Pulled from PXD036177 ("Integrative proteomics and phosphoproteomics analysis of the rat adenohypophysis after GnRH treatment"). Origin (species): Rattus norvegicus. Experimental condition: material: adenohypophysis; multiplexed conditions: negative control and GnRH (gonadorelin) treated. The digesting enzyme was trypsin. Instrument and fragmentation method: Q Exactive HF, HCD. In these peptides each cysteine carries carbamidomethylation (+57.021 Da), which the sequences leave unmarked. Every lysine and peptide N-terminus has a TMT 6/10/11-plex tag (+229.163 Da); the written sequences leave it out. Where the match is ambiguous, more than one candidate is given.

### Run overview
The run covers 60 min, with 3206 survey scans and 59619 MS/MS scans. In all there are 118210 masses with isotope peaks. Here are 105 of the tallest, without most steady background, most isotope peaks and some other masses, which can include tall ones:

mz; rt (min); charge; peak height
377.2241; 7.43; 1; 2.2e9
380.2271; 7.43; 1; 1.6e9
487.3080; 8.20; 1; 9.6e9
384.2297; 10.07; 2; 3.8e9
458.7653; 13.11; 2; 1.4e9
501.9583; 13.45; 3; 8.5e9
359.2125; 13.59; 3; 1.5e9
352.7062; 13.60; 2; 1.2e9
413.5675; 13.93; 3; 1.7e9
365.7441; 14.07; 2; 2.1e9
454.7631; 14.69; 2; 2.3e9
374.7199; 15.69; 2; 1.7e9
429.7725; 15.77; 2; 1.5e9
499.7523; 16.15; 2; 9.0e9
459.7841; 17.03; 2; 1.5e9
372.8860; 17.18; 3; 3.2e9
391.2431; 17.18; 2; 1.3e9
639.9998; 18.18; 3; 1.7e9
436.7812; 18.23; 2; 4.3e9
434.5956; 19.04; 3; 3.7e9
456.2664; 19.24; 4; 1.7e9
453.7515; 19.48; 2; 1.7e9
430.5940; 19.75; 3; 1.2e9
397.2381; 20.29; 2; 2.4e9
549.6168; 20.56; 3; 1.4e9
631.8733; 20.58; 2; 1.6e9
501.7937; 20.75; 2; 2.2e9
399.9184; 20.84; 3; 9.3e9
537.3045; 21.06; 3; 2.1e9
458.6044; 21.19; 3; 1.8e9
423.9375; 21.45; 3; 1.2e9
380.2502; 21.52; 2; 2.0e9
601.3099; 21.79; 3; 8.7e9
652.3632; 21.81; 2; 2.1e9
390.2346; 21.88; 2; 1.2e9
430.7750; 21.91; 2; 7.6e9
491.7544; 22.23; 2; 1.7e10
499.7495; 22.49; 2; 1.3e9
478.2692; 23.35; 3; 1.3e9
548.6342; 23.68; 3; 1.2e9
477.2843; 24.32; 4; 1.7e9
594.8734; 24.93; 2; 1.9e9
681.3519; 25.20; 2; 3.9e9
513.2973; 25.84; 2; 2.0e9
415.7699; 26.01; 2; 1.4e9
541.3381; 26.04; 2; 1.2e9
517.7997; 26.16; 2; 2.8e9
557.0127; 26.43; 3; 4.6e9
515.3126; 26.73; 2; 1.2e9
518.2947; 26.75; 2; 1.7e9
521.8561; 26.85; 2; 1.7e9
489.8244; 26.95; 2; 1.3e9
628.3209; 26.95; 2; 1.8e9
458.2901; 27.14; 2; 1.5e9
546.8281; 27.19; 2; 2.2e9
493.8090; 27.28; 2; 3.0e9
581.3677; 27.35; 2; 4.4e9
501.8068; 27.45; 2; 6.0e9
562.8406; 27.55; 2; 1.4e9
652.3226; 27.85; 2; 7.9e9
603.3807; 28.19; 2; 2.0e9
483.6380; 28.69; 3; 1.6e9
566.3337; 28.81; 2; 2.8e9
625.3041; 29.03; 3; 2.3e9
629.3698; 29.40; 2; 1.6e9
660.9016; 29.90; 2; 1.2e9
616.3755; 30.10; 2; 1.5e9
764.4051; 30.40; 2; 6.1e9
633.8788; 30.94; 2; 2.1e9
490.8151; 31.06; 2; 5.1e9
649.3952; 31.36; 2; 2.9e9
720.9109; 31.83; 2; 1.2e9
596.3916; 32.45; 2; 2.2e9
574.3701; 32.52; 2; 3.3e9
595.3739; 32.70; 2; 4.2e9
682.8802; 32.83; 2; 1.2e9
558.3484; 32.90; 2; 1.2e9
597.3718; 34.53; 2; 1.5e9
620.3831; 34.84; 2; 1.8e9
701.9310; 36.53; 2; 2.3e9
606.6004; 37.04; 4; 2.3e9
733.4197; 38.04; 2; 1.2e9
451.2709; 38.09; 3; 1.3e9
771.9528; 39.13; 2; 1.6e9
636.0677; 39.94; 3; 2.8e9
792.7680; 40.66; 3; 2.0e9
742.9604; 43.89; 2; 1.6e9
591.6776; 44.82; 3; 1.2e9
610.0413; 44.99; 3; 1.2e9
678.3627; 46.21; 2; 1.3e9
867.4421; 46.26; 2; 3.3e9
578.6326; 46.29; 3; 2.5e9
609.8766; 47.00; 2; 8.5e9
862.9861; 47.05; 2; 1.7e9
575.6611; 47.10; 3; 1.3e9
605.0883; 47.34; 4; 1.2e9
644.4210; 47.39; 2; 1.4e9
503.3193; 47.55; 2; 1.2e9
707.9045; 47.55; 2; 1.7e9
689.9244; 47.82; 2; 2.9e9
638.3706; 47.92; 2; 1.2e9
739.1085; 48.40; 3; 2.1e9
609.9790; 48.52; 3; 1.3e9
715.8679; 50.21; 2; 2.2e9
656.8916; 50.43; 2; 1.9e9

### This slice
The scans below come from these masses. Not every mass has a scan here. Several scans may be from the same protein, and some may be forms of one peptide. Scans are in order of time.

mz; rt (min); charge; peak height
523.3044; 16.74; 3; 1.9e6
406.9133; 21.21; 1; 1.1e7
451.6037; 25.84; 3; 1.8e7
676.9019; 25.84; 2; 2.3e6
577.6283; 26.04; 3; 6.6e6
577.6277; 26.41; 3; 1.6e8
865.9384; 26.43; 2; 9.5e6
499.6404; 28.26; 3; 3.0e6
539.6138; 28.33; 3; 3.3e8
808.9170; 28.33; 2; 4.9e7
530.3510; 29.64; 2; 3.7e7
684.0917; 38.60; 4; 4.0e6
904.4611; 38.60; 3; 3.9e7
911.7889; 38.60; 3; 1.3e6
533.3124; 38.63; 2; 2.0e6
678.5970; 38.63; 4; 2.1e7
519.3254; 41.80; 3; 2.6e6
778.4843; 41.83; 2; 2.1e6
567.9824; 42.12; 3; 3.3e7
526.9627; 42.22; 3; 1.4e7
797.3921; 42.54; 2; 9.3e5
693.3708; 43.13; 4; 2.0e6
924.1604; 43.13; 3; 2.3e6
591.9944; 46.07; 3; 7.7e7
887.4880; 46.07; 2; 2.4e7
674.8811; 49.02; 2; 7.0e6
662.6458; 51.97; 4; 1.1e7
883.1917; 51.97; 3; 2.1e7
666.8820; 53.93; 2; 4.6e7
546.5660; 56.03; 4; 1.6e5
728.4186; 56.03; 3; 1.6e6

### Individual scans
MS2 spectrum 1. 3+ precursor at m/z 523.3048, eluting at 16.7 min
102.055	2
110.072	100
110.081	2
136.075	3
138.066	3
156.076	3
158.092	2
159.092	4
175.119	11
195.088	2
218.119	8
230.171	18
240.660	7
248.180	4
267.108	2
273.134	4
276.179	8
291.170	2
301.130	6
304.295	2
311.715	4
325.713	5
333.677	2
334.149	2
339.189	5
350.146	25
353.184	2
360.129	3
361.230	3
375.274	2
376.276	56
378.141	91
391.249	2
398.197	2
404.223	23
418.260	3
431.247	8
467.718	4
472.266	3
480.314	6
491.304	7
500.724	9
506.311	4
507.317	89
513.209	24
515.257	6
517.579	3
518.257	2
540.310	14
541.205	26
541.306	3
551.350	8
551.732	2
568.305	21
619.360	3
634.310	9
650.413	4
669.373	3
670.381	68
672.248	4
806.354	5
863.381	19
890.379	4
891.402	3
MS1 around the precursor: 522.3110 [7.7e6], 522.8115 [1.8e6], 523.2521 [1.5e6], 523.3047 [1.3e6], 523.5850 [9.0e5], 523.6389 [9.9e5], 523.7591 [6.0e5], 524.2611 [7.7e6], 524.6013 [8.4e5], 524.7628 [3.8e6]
Putative IDs:
#1 IHAVANNQDK, 99%
Source protein: Ubiquitin carboxyl-terminal hydrolase isozyme L1 (Uchl1, Q00981)
Annotation: imm. H (110.07); y1 (376.28); tag ion (230.17); b3 2+ (276.18); b3 (551.35); b2 2+ (240.66); y2 (491.30); b2 (480.31); b4 2+ (325.71); b4 (650.41); b5 2+ (361.23); y3 (619.36)

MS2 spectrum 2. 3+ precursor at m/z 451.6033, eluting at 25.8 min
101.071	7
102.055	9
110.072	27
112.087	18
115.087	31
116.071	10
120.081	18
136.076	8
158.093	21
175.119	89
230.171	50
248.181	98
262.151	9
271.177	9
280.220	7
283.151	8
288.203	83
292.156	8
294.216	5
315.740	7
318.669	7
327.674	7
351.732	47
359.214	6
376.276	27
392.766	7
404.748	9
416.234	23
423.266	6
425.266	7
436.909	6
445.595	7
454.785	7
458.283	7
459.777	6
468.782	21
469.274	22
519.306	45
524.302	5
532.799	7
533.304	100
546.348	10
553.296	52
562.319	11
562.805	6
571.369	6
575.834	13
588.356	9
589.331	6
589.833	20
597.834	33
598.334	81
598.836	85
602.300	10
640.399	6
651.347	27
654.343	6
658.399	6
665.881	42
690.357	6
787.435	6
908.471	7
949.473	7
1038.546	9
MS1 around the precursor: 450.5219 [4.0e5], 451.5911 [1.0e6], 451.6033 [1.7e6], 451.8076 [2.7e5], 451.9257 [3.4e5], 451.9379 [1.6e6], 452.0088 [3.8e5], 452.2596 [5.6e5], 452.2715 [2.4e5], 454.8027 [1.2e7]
Putative IDs:
#1 KDFSELR, 99%
Source protein: Similar to XAP-5 protein (Predicted), isoform CRA_a (Fam50a, A6KRQ9)
Annotation: b5 2+ (533.30); y1 (175.12); y2 (288.20); tag ion (230.17); b2 2+ (351.73); y5 (651.35); y1-NH3 (158.09); b4 2+ (468.78); imm. F (120.08); imm. R-NH3 (112.09); imm. E (102.06); y2-NH3 (271.18); parent-H2O 3+ (445.60); b3 2+ (425.27); b4-H2O 2+ (459.78); b1 2+ (294.22); b5-H2O 2+ (524.30)

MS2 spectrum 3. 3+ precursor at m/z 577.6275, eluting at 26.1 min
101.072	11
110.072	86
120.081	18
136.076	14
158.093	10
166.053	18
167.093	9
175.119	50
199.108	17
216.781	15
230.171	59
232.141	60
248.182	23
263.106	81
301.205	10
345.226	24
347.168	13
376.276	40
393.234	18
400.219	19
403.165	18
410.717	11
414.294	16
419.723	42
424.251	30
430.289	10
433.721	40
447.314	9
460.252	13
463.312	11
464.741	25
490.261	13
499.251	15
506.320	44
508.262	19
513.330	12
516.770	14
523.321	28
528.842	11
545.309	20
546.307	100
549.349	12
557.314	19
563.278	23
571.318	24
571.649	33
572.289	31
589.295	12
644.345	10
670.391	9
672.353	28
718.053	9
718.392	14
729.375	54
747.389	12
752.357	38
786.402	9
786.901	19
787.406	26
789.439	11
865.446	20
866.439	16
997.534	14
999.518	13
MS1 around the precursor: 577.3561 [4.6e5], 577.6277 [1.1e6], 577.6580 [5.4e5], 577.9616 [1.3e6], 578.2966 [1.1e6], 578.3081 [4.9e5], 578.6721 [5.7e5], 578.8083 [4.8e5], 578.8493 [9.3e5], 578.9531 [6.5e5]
Putative IDs:
#1 NNVDGHLYELDGR, 99%
Source protein: Ubiquitin carboxyl-terminal hydrolase isozyme L1 (Uchl1, Q00981)
Annotation: imm. H (110.07); y2 (232.14); tag ion (230.17); b5 (729.38); y1 (175.12); b6 2+ (433.72); y6 (752.36); b4 (672.35); b8-NH3 2+ (563.28); y7 (865.45); b6 (866.44); imm. Y (136.08); y3 (347.17); y4 (460.25); b7 2+ (490.26); y5 (589.30); y1-NH3 (158.09)

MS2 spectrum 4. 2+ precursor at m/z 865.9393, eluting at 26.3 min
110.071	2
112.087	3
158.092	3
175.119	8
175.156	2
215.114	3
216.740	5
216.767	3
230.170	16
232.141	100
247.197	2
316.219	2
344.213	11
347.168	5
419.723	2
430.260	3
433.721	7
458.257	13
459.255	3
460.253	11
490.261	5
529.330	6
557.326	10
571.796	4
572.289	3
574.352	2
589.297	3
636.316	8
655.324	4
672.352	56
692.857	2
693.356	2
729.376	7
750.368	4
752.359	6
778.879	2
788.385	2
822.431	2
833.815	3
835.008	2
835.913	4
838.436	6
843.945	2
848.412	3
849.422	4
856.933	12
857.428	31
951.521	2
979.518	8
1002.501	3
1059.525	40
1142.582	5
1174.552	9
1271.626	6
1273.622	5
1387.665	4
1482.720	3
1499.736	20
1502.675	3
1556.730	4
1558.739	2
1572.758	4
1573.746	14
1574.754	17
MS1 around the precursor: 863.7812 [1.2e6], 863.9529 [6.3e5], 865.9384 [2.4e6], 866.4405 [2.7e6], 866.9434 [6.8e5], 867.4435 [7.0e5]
The same neutral mass as scan 3, in a different charge state and at about the same time. The peaks in common include scan 3's b6 2+, b7 2+, y1, y2, y3, y4, y5 and y6.
Putative IDs:
#1 NNVDGHLYELDGR, 99%
Source protein: Ubiquitin carboxyl-terminal hydrolase isozyme L1 (Uchl1, Q00981)
Annotation: y2 (232.14); b4 (672.35); y9 (1059.53); parent-NH3 2+ (857.43); b11 (1499.74); tag ion (230.17); b2 (458.26); parent-H2O 2+ (856.93); b1 (344.21); y4 (460.25); b3 (557.33); y10 (1174.55); y1 (175.12); b7 (979.52); b9 2+ (636.32); b5 (729.38); b6 2+ (433.72); a3 (529.33); y6 (752.36); b9 (1271.63); b7 2+ (490.26); y11 (1273.62); y3 (347.17); b8 (1142.58); b8 2+ (571.80); y12 (1387.67); b11 2+ (750.37); b4-NH3 (655.32); y5 (589.30); imm. R-NH3 (112.09); y1-NH3 (158.09); a2 (430.26); y2-NH3 (215.11); y8 (1002.50); b11-NH3 (1482.72); a1 (316.22); b10 2+ isotope (693.36); a7 (951.52); b12 2+ (778.88); imm. H (110.07); b10 2+ (692.86)

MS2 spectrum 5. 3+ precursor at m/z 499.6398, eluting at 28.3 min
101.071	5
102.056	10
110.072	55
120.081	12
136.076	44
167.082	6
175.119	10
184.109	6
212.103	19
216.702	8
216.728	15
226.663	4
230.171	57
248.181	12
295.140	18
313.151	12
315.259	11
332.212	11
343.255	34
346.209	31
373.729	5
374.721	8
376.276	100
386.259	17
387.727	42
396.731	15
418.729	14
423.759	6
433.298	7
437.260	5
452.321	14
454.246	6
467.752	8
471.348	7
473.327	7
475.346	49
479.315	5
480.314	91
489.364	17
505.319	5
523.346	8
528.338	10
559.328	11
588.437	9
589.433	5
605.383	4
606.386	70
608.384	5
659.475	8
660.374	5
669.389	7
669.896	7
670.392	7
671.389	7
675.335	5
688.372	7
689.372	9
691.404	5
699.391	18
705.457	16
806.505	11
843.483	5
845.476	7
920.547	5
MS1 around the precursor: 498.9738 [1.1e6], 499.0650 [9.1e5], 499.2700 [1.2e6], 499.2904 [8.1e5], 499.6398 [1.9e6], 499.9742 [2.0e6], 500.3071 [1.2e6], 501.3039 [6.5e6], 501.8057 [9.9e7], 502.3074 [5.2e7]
Putative IDs:
#1 IHPNTVMVK, 99%
Source protein: Solute carrier family 35 member G2 (Slc35g2, Q5M7A3)
Annotation: y1 (376.28); b2 (480.31); y3 (606.39); tag ion (230.17); imm. H (110.07); y2 (475.35); b5-H2O 2+ (387.73); b1 (343.26); b4 2+ (346.21); int(PN) (212.10); int(PNT-H2O) (295.14); y4 (705.46); b5 2+ (396.73); a2 (452.32); int(PNT) (313.15); y5 (806.51); a1 (315.26); int(PN-CO) (184.11); b4 (691.40); y6 (920.55); b6-H2O 2+ (437.26)

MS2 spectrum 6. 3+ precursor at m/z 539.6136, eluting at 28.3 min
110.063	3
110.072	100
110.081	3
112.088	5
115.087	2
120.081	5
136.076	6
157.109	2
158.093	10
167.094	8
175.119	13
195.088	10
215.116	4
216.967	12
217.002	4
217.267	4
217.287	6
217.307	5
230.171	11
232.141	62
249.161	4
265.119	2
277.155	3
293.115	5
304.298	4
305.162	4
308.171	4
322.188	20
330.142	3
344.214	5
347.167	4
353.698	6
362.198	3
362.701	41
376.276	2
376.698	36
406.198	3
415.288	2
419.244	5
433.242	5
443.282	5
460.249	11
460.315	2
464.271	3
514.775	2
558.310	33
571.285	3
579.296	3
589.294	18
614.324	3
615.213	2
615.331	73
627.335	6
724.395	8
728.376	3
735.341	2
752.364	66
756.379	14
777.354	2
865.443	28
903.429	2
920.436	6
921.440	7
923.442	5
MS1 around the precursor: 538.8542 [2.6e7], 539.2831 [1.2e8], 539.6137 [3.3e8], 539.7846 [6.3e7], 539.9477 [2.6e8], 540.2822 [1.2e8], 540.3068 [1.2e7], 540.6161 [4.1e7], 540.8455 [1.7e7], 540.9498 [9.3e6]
Compared with scan 3, this peptide measures about 114.04 Da lighter. The peaks in common include that scan's y1, y2, y3, y4, y5, y6 and y7. Shifted by that mass, divided by the ion's charge: that scan's b4 to 558.31 (b3 here), b5 to 615.33 (b4 here), b6 2+ to 376.70 (b5 2+ here), b7 2+ to 433.24 (b6 2+ here).
Putative IDs:
#1 NVDGHLYELDGR, 99%
Source protein: Ubiquitin carboxyl-terminal hydrolase isozyme L1 (Uchl1, Q00981)
Annotation: imm. H (110.07); b4 (615.33); y6 (752.36); y2 (232.14); b5 2+ (376.70); b3 (558.31); y7 (865.44); y5 (589.29); y1 (175.12); tag ion (230.17); y4 (460.25); y1-NH3 (158.09); int(GH) (195.09); int(GH-CO) (167.09); imm. Y (136.08); b6 2+ (433.24); b2 (443.28); int(YE) (293.12); imm. R-NH3 (112.09); b1 (344.21); int(GHL) (308.17); y3 (347.17); int(LY-CO) (249.16); y2-NH3 (215.12); y5-H2O (571.29); b8 2+ (579.30); y3-NH3 (330.14); int(LY) (277.16); int(LYE) (406.20); int(YE-CO) (265.12); b7 2+ (514.78); a2 (415.29); y1-H2O (157.11)

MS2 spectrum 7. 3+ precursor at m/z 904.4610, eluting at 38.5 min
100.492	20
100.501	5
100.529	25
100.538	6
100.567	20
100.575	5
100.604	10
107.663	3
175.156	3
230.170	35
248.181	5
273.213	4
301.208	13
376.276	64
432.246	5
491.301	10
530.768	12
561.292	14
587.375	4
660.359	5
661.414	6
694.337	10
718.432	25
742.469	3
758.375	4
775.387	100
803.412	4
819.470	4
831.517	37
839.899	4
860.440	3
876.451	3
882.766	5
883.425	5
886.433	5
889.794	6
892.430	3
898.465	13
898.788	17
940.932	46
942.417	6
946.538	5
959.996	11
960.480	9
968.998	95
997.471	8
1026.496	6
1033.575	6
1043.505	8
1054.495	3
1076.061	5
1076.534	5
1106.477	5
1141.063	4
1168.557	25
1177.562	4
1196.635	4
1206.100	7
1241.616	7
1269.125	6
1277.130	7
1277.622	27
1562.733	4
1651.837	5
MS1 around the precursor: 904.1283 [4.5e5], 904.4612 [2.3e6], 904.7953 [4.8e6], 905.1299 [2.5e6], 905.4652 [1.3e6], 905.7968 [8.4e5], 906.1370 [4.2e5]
Putative IDs:
#1 AMEVDERPTEQYSDIGGLDK, 99%
Source protein: 26S proteasome regulatory subunit 6A (Psmc3, Q63569)
Annotation: b5 (775.39); y15 2+ (969.00); y1 (376.28); b14 2+ (940.93); y6 (831.52); tag ion (230.17); y5 (718.43); b19 2+ (1168.56); parent-NH3 3+ (898.79); b3 (561.29); b1 (301.21); parent-H2O 3+ (898.47); b7 2+ (530.77); y15-H2O 2+ (960.00); b10 2+ (694.34); y2 (491.30); y15-NH3 2+ (960.48); b15 2+ (997.47); b7-NH3 (1043.51); b9-NH3 (1241.62); y19 2+ (1206.10); y16 2+ (1026.50); y8 (1033.58); y4 (661.41); b2 (432.25); b13 2+ (883.43); b6-H2O (886.43); b4 (660.36); y13 (1651.84); y7 (946.54); a1 (273.21); b11 2+ (758.38); b12 2+ (839.90); y9 (1196.64); b17 2+ (1054.50)

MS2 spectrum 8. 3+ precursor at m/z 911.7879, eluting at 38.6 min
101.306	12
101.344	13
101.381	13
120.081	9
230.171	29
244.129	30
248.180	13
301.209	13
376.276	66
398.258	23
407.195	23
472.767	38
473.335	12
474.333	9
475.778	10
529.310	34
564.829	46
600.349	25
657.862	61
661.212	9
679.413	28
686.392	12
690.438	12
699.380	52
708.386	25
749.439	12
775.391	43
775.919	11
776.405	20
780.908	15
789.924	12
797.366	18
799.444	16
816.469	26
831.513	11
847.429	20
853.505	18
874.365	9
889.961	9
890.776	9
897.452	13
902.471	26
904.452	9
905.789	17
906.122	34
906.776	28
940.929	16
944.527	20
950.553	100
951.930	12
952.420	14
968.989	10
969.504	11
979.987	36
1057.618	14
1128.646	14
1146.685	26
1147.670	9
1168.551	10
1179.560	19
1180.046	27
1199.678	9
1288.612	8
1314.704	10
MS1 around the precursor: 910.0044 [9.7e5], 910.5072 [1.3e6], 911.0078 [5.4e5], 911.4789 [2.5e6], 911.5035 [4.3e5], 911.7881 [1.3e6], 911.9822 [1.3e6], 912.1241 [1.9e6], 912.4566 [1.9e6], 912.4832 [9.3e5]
Putative IDs: unassigned

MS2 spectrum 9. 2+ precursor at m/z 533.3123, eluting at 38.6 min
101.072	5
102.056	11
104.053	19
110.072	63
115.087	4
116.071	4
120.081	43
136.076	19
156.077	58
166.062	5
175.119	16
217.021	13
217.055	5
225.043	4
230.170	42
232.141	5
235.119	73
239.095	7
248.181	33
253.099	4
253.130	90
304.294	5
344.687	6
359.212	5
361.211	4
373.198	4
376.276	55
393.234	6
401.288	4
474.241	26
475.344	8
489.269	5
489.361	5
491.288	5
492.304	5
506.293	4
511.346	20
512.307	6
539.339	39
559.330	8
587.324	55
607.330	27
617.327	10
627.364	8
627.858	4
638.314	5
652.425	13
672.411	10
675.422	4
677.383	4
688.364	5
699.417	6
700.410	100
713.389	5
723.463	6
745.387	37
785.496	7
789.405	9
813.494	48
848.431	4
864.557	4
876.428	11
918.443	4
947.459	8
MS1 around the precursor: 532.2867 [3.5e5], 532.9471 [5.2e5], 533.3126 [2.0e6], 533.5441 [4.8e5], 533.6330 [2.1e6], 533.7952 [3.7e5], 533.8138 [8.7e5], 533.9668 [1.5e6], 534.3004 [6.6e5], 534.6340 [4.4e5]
Putative IDs:
#1 EDLIIPH, 50%
#2 EDLILPH, 50%
Mass alone cannot separate the I and L versions.
Source protein: Similar to XAP-5 protein (Predicted), isoform CRA_a (Fam50a, A6KRQ9)
Annotation, assuming the first: b4 (700.41); y2 (253.13); y2-H2O (235.12); imm. H (110.07); y1 (156.08); b3 (587.32); b5 (813.49); tag ion (230.17); b2 (474.24); imm. E (102.06); a4 (672.41); a3 (559.33); a5 (785.50); b1 (359.21)

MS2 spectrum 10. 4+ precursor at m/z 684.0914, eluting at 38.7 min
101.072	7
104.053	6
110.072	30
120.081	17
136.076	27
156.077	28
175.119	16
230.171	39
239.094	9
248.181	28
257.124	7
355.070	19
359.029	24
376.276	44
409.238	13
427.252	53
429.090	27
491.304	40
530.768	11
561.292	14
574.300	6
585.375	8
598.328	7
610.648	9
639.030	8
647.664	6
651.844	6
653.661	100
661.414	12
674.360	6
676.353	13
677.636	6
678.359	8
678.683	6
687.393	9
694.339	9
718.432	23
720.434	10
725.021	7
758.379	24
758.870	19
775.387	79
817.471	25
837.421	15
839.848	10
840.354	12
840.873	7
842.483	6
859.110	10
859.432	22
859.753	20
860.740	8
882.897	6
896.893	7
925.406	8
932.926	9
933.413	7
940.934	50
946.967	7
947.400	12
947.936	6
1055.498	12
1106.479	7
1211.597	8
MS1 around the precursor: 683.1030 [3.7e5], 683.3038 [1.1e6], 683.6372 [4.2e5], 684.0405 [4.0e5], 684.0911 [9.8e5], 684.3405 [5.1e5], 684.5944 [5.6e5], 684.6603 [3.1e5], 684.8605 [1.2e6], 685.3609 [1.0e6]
Putative IDs: no reliable match

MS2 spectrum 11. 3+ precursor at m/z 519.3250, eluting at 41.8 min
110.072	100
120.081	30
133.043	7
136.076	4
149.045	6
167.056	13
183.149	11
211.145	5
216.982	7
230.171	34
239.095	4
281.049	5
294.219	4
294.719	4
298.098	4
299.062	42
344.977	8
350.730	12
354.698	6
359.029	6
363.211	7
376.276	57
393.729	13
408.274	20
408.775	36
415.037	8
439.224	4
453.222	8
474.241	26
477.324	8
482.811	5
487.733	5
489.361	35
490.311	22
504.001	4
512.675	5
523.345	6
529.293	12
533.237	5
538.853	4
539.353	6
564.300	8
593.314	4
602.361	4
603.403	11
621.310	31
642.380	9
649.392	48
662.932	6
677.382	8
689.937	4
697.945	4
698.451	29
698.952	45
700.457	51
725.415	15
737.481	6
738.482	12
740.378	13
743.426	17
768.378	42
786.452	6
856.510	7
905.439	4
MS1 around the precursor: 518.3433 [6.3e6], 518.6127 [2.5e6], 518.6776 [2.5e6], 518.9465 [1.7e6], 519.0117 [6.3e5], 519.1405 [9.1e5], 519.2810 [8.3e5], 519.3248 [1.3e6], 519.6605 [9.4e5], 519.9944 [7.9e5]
Putative IDs:
#1 QGNLTLPLNK, 99%
Source protein: NAD kinase 2, mitochondrial (Nadk2, Q1HCL7)
Annotation: y1 (376.28); y4 (700.46); tag ion (230.17); b5 (743.43); b5-H2O (725.42); y4 2+ (350.73); b3 (529.29); y3 (603.40); b4 (642.38); b6 (856.51)

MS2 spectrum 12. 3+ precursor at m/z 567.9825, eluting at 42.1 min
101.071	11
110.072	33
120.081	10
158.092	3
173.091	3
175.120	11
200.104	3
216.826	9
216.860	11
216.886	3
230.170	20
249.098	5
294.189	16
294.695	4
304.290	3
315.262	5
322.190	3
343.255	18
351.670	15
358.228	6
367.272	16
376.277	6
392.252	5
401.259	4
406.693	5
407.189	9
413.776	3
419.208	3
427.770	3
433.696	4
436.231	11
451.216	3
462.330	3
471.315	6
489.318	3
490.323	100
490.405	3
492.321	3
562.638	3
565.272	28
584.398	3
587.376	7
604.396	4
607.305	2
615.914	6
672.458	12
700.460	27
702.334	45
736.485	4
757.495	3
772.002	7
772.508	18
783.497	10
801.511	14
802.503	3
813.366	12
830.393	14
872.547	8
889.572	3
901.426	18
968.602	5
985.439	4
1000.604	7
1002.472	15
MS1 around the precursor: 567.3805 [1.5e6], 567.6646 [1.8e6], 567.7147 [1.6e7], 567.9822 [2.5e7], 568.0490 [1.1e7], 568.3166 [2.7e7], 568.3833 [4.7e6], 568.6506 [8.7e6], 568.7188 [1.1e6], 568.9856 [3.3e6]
Putative IDs:
#1 LFPLTAQHENFR, 99%
Source protein: Ubiquitin carboxyl-terminal hydrolase isozyme L1 (Uchl1, Q00981)
Annotation: b2 (490.32); y5 (702.33); imm. H (110.07); y4 (565.27); b4 (700.46); tag ion (230.17); b1 (343.26); y7 (901.43); y5 2+ (351.67); y8 (1002.47); b5 (801.51); y6 (830.39); y6-NH3 (813.37); y3 (436.23); imm. Q (101.07); y1 (175.12); b5-H2O (783.50); imm. F (120.08); y6-NH3 2+ (407.19); b6 (872.55); b7 (1000.60); b3 (587.38); y6-H2O 2+ (406.69); a1 (315.26); y8-NH3 (985.44); y7 2+ (451.22); int(TA) (173.09); y3-NH3 (419.21); y1-NH3 (158.09); int(AQ) (200.10); a2 (462.33); y2 (322.19)

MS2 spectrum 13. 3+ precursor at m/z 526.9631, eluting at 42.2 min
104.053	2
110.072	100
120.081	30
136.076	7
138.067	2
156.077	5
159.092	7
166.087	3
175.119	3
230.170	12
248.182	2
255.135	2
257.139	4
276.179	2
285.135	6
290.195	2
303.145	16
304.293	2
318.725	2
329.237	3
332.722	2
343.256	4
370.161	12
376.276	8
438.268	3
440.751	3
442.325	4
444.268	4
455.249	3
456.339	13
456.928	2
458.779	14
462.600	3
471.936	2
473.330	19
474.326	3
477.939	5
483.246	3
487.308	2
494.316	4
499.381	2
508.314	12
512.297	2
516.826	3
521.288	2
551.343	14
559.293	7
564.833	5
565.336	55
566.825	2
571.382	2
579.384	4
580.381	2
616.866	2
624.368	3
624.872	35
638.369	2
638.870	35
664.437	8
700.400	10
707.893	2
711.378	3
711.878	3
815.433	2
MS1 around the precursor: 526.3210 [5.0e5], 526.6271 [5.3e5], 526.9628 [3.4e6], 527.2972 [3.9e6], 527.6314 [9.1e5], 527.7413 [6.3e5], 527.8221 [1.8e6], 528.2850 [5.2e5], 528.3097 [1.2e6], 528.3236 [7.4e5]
Putative IDs:
#1 VDDKVNFHF, 99%
Source protein: Ubiquitin carboxyl-terminal hydrolase isozyme L1 (Uchl1, Q00981)
Annotation: imm. H (110.07); b6 2+ (565.34); b7 2+ (638.87); imm. F (120.08); y2 (303.15); b4 2+ (458.78); b5 2+ (508.31); tag ion (230.17); b3 (559.29); y2-H2O (285.14); b2 (444.27); b1 (329.24); y1 (166.09); int(KVN) (571.38); parent-NH3 3+ (521.29)

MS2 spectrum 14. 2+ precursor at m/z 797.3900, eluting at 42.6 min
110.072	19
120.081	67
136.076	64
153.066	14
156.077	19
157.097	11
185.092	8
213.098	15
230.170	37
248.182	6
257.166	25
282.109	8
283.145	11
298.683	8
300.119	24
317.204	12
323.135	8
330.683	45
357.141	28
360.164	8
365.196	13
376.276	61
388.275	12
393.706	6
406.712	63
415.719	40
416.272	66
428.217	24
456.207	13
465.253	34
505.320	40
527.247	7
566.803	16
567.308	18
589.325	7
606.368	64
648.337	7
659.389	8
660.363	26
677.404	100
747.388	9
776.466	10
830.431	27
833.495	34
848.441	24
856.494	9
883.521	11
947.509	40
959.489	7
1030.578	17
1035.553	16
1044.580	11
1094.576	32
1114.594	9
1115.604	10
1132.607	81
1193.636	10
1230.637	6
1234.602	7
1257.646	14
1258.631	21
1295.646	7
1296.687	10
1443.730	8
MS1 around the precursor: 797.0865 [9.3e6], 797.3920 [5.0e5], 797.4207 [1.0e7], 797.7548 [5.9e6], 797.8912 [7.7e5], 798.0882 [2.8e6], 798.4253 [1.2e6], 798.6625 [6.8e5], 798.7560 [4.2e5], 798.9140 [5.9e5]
Putative IDs:
#1 LMDNQQFQFGH, 45%
Source protein: Alkyldihydroxyacetonephosphate synthase, peroxisomal (Agps, Q9EQR2), if the peptide is right
Annotation: imm. F (120.08); tag ion (230.17); imm. H (110.07); y1 (156.08); y2 (213.10); y3 (360.16); b3 (589.33); b8 (1234.60); b6 (959.49)

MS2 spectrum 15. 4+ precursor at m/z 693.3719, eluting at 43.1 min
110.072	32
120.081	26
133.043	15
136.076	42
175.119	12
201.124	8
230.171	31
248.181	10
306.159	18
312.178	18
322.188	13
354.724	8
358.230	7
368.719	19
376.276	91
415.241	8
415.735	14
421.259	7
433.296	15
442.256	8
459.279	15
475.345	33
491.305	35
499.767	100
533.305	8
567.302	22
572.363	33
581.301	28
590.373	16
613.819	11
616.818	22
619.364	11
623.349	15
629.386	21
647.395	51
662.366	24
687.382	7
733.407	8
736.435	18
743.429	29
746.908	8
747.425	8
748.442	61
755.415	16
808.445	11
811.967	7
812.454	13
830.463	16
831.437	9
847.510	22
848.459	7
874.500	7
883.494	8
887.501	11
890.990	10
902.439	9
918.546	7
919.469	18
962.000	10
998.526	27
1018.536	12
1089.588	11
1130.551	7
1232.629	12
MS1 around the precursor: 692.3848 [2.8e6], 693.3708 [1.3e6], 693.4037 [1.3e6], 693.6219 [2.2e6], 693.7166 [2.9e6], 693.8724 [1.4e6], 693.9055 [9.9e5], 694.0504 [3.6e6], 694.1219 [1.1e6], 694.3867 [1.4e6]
Against scan 1, the neutral mass is about 1202.57 Da heavier. Recurring here: that scan's y1, y2 and y3.
Putative IDs:
#1 QTIGNSCGTIGLIHAVAN[Deamidated]NQDK, 85%
#2 QTIGNSCGTIGLIHAVANN[Deamidated]QDK, 10%
The peaks do not settle the modification site.
Source protein: Ubiquitin carboxyl-terminal hydrolase isozyme L1 (Uchl1, Q00981)
Annotation, assuming the first: y1 (376.28); y2 (491.31); b3 (572.36); imm. H (110.07); tag ion (230.17); b5 (743.43); b4 (629.39); y6 (919.47); b6 (830.46); y12 2+ (755.42); imm. C(cam) (133.04); b2 (459.28); b6-H2O (812.45); int(IHA) (322.19); y7 (1018.54); y9 2+ (613.82); y3 (619.36); y8 (1089.59); y16-H2O 2+ (962.00); y15 2+ (890.99); y6-NH3 (902.44); y4 (733.41); b2-NH3 (442.26); y12-NH3 2+ (746.91); int(GLIH) (421.26); b1 (358.23); b9-H2O (1130.55); y13 2+ (811.97)

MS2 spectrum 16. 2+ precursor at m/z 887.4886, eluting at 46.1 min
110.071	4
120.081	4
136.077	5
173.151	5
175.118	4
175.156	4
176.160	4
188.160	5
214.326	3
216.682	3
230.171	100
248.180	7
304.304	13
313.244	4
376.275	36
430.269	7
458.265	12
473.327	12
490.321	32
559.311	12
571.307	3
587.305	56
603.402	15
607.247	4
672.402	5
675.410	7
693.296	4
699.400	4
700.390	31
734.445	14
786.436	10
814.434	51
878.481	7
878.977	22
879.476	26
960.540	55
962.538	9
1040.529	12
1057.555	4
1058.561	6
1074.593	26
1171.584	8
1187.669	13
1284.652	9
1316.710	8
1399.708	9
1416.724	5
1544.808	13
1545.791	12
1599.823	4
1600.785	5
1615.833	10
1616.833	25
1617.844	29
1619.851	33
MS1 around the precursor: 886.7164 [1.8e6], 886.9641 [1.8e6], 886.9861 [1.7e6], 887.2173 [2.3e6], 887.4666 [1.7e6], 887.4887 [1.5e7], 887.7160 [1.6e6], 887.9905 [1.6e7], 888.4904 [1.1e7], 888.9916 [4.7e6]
Putative IDs:
#1 PMEINPEMLNK, 99%
Source protein: Ubiquitin carboxyl-terminal hydrolase isozyme L1 (Uchl1, Q00981)
Annotation: tag ion (230.17); b3 (587.31); y6 (960.54); b5 (814.43); y1 (376.28); y2 (490.32); b4 (700.39); y7 (1074.59); parent-NH3 2+ isotope (879.48); parent-NH3 2+ (878.98); y3 (603.40); y4 (734.45); y8 (1187.67); a3 (559.31); b7 (1040.53); b2 (458.27); a5 (786.44); b9 (1284.65); b8 (1171.58); y9 (1316.71); parent-H2O 2+ (878.48); a2 (430.27); y7-NH3 (1057.56)

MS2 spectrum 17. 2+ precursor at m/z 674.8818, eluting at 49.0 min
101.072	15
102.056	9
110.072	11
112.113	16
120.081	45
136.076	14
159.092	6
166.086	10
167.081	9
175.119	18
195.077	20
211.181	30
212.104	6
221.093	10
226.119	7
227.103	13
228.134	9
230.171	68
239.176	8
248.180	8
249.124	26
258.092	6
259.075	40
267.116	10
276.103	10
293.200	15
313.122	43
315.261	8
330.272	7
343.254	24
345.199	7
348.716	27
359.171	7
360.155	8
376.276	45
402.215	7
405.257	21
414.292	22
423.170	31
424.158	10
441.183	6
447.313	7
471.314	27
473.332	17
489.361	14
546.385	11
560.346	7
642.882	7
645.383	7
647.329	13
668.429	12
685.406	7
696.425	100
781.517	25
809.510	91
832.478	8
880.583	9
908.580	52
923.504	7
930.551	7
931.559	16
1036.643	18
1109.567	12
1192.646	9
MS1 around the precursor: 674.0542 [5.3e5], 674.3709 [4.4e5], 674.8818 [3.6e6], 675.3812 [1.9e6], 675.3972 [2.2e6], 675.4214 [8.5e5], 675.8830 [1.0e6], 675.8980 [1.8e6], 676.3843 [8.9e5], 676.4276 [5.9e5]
Putative IDs:
#1 LAGPQLVQM[Oxidation]F, 99%
Source protein: 26S proteasome regulatory subunit 6A (Psmc3, Q63569)
Annotation: b5 (696.43); b6 (809.51); tag ion (230.17); b7 (908.58); imm. F (120.08); y2 (313.12); y3-H2O (423.17); b3 (471.31); y2-CH4SO (249.12); a6 (781.52); b1 (343.25); b2 (414.29); b8 (1036.64); imm. Q (101.07); a5 (668.43); y1 (166.09); y3-NH3 (424.16); a7 (880.58); a1 (315.26); parent-CH4SO 2+ (642.88); int(AGP) (226.12); y3 (441.18)

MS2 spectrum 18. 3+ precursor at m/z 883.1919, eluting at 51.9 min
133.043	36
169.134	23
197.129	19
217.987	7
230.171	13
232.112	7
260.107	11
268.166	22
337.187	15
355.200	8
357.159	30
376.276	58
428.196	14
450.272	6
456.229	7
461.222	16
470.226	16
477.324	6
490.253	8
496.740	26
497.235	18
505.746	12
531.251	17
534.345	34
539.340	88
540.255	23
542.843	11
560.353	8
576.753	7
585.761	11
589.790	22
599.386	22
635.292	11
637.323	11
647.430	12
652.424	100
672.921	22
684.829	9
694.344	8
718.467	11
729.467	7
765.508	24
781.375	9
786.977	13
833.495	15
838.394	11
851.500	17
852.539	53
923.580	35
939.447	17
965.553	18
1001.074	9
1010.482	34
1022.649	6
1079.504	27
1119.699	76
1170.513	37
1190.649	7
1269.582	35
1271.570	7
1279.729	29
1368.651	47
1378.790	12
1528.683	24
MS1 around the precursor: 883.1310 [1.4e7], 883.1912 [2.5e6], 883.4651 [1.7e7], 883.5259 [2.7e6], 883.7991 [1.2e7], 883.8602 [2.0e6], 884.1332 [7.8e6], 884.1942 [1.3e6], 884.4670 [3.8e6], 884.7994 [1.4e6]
Putative IDs:
#1 EKAPSIIFIDELDAIGTK, 99%
Source protein: 26S proteasome regulatory subunit 6A (Psmc3, Q63569)
Annotation: y1 (376.28); y3 (534.35); b8 2+ (672.92); b7 2+ (599.39); b13 2+ (965.55); b11 2+ (851.50); y6 (833.50); b10 2+ (786.98); tag ion (230.17); y4 (647.43); b6 2+ (542.84); y5 (718.47); b14 2+ (1001.07); b9 2+ (729.47); y9 (1190.65); y2 (477.32)
Looks chimeric with: EMFGSGTACVVCPVASILYK [z=3] - b2 (490.25); y2 (539.34); b3 (637.32); y3 (652.42); b4 (694.34); y4 (765.51); b5 (781.38); b6 (838.39); y5 (852.54); y6 (923.58); b7 (939.45); b8 (1010.48); y7 (1022.65); y8 (1119.70); b9 (1170.51); b10 (1269.58); y9 (1279.73); b11 (1368.65); b12 (1528.68)

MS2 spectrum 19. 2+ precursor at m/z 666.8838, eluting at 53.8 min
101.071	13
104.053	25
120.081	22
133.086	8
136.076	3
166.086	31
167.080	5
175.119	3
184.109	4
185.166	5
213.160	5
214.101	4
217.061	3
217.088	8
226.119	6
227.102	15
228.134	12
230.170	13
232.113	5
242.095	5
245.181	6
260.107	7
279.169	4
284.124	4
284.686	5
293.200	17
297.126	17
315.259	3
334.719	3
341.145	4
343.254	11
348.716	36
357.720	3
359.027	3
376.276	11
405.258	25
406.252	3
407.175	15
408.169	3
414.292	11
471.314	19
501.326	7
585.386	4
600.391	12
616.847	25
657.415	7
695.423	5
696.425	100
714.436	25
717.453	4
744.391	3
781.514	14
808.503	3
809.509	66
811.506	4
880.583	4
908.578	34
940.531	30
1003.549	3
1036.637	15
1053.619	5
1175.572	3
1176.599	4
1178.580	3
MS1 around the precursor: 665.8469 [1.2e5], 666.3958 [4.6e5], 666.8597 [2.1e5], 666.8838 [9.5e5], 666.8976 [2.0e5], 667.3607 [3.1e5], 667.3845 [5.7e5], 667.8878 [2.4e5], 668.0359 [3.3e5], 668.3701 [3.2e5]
Compared with scan 17, this peptide measures about 16.00 Da lighter. Recurring here: scan 17's b1, b2, b3, b5, b6, b7, b8 and y1. Shifted by that mass: that scan's y2 to 297.13.
Putative IDs:
#1 LAGPQLVQMF, 99%
Source protein: 26S proteasome regulatory subunit 6A (Psmc3, Q63569)
Annotation: b5 (696.43); b6 (809.51); b7 (908.58); y1 (166.09); imm. M (104.05); imm. F (120.08); b3 (471.31); y2 (297.13); b8 (1036.64); y3-H2O (407.18); a6 (781.51); imm. Q (101.07); tag ion (230.17); int(VQ) (228.13); b2 (414.29); b1 (343.25); int(QM) (260.11); int(PQ) (226.12); int(LV) (213.16); int(QM-CO) (232.11); int(LV-CO) (185.17); a7 (880.58); a1 (315.26)

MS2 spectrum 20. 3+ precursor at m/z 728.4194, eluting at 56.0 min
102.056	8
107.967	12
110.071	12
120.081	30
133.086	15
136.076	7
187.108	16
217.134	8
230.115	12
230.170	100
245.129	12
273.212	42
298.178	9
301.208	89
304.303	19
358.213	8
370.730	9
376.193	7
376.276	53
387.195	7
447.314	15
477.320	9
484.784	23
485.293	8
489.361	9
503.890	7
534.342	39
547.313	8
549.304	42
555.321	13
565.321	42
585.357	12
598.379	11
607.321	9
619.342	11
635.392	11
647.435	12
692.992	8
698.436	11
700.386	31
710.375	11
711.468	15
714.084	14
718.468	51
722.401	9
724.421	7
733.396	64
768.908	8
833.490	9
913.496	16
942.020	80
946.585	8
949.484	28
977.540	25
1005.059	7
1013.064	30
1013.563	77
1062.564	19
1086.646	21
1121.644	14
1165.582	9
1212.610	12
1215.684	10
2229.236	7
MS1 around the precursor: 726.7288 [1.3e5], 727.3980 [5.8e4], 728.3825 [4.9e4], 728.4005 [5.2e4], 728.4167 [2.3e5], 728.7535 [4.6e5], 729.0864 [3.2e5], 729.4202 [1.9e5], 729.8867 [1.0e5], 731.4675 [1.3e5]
Relative to scan 18, this peptide measures about 464.32 Da lighter. The peaks in common include scan 18's y1, y2, y3, y4, y5 and y6.
Putative IDs:
#1 APSIIFIDELDAIGTK plus a sodium ion in place of a proton (+21.982 Da), site not determined, 90%
Source protein: 26S proteasome regulatory subunit 6A (Psmc3, Q63569)
Annotation: tag ion (230.17); b1 (301.21); y15 2+ (942.02); y1 (376.28); y5 (718.47); a1 (273.21); y8 2+ (549.30); y3 (534.34); imm. F (120.08); b8 (1086.65); b5 (711.47); y4 (647.44); y9 (1212.61); b4 (598.38); y6 (833.49); parent-H2O 3+ (722.40); y2 (477.32); int(PSI) (298.18); b3 (485.29); y7 (946.59)

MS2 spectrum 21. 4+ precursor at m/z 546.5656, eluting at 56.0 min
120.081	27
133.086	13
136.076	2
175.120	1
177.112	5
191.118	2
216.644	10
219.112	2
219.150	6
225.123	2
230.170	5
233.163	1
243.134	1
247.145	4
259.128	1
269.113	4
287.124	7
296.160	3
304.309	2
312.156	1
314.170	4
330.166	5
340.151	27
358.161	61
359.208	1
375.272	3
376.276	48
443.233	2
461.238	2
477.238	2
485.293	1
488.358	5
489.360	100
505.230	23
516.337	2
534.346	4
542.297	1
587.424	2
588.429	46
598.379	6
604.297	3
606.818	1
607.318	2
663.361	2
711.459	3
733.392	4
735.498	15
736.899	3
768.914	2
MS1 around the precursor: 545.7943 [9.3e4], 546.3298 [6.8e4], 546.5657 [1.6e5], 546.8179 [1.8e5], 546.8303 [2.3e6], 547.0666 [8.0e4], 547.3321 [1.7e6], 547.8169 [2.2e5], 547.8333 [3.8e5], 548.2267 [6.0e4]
Putative IDs:
#1 APSIIFIDELDAIGTK and a sodium ion in place of a proton (+21.982 Da), position not fixed by the fragments, 40%
Source protein: 26S proteasome regulatory subunit 6A (Psmc3, Q63569), if the peptide is right
Annotation: int(ELD) (358.16); y1 (376.28); imm. F (120.08); int(ELD-H2O) (340.15); b4 (598.38); tag ion (230.17); y3 (534.35); b5 (711.46); y11 2+ (736.90); y3-H2O (516.34); y10 2+ (663.36); y9 2+ isotope (607.32); y9 2+ (606.82); b3 (485.29)

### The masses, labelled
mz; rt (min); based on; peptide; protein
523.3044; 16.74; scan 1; IHAVANNQDK; Uchl1
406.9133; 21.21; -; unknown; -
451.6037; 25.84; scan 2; KDFSELR; Fam50a
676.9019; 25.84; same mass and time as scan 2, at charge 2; KDFSELR; Fam50a
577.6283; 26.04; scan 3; NNVDGHLYELDGR; Uchl1
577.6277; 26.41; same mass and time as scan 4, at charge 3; NNVDGHLYELDGR; Uchl1
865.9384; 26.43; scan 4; NNVDGHLYELDGR; Uchl1
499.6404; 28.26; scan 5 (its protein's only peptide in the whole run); IHPNTVMVK; Slc35g2 (rests on one peptide)
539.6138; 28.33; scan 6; NVDGHLYELDGR; Uchl1
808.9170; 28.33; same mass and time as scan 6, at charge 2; NVDGHLYELDGR; Uchl1
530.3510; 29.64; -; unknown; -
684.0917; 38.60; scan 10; unknown; -
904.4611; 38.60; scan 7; AMEVDERPTEQYSDIGGLDK; Psmc3
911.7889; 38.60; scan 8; unknown; -
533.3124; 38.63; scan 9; EDLIIPH (I or L uncertain); Fam50a
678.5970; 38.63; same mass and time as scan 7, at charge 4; AMEVDERPTEQYSDIGGLDK; Psmc3
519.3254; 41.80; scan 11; QGNLTLPLNK; Nadk2
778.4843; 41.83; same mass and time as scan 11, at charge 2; QGNLTLPLNK; Nadk2
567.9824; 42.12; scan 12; LFPLTAQHENFR; Uchl1
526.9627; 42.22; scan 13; VDDKVNFHF; Uchl1
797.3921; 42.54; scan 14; LMDNQQFQFGH (only a guess); Agps, if the peptide is right
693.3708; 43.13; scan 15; QTIGNSCGTIGLIHAVAN[Deamidated]NQDK (site uncertain); Uchl1
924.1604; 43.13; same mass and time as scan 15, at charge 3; QTIGNSCGTIGLIHAVAN[Deamidated]NQDK (site uncertain); Uchl1
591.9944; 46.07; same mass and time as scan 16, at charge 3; PMEINPEMLNK; Uchl1
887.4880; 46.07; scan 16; PMEINPEMLNK; Uchl1
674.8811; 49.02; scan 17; LAGPQLVQM[Oxidation]F; Psmc3
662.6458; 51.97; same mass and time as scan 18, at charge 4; EKAPSIIFIDELDAIGTK; Psmc3
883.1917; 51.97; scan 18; EKAPSIIFIDELDAIGTK; Psmc3
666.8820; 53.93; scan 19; LAGPQLVQMF; Psmc3
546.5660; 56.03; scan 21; APSIIFIDELDAIGTK plus a sodium ion in place of a proton (+21.982 Da), site not determined (only a guess); Psmc3, if the peptide is right
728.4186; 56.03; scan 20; APSIIFIDELDAIGTK + a sodium ion in place of a proton (+21.982 Da) (site open); Psmc3

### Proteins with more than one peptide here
- Scans 1, 3, 4, 6, 12, 13, 15 and 16: 7 peptides of Ubiquitin carboxyl-terminal hydrolase isozyme L1 (Uchl1, Q00981). These scans cover residues 5-15, 52-63, 84-105, 154-162 and 166-178 of its 223 residues.
- Scans 2 and 9: 2 peptides of Similar to XAP-5 protein (Predicted), isoform CRA_a (Fam50a, A6KRQ9). These scans cover residues 236-242 and 254-260 of its 339 residues.
- Scans 7, 17, 18, 19 and 20: 4 peptides of 26S proteasome regulatory subunit 6A (Psmc3, Q63569). These scans cover residues 174-193, 251-260 and 277-294 of its 439 residues. Scan 21 may belong here too.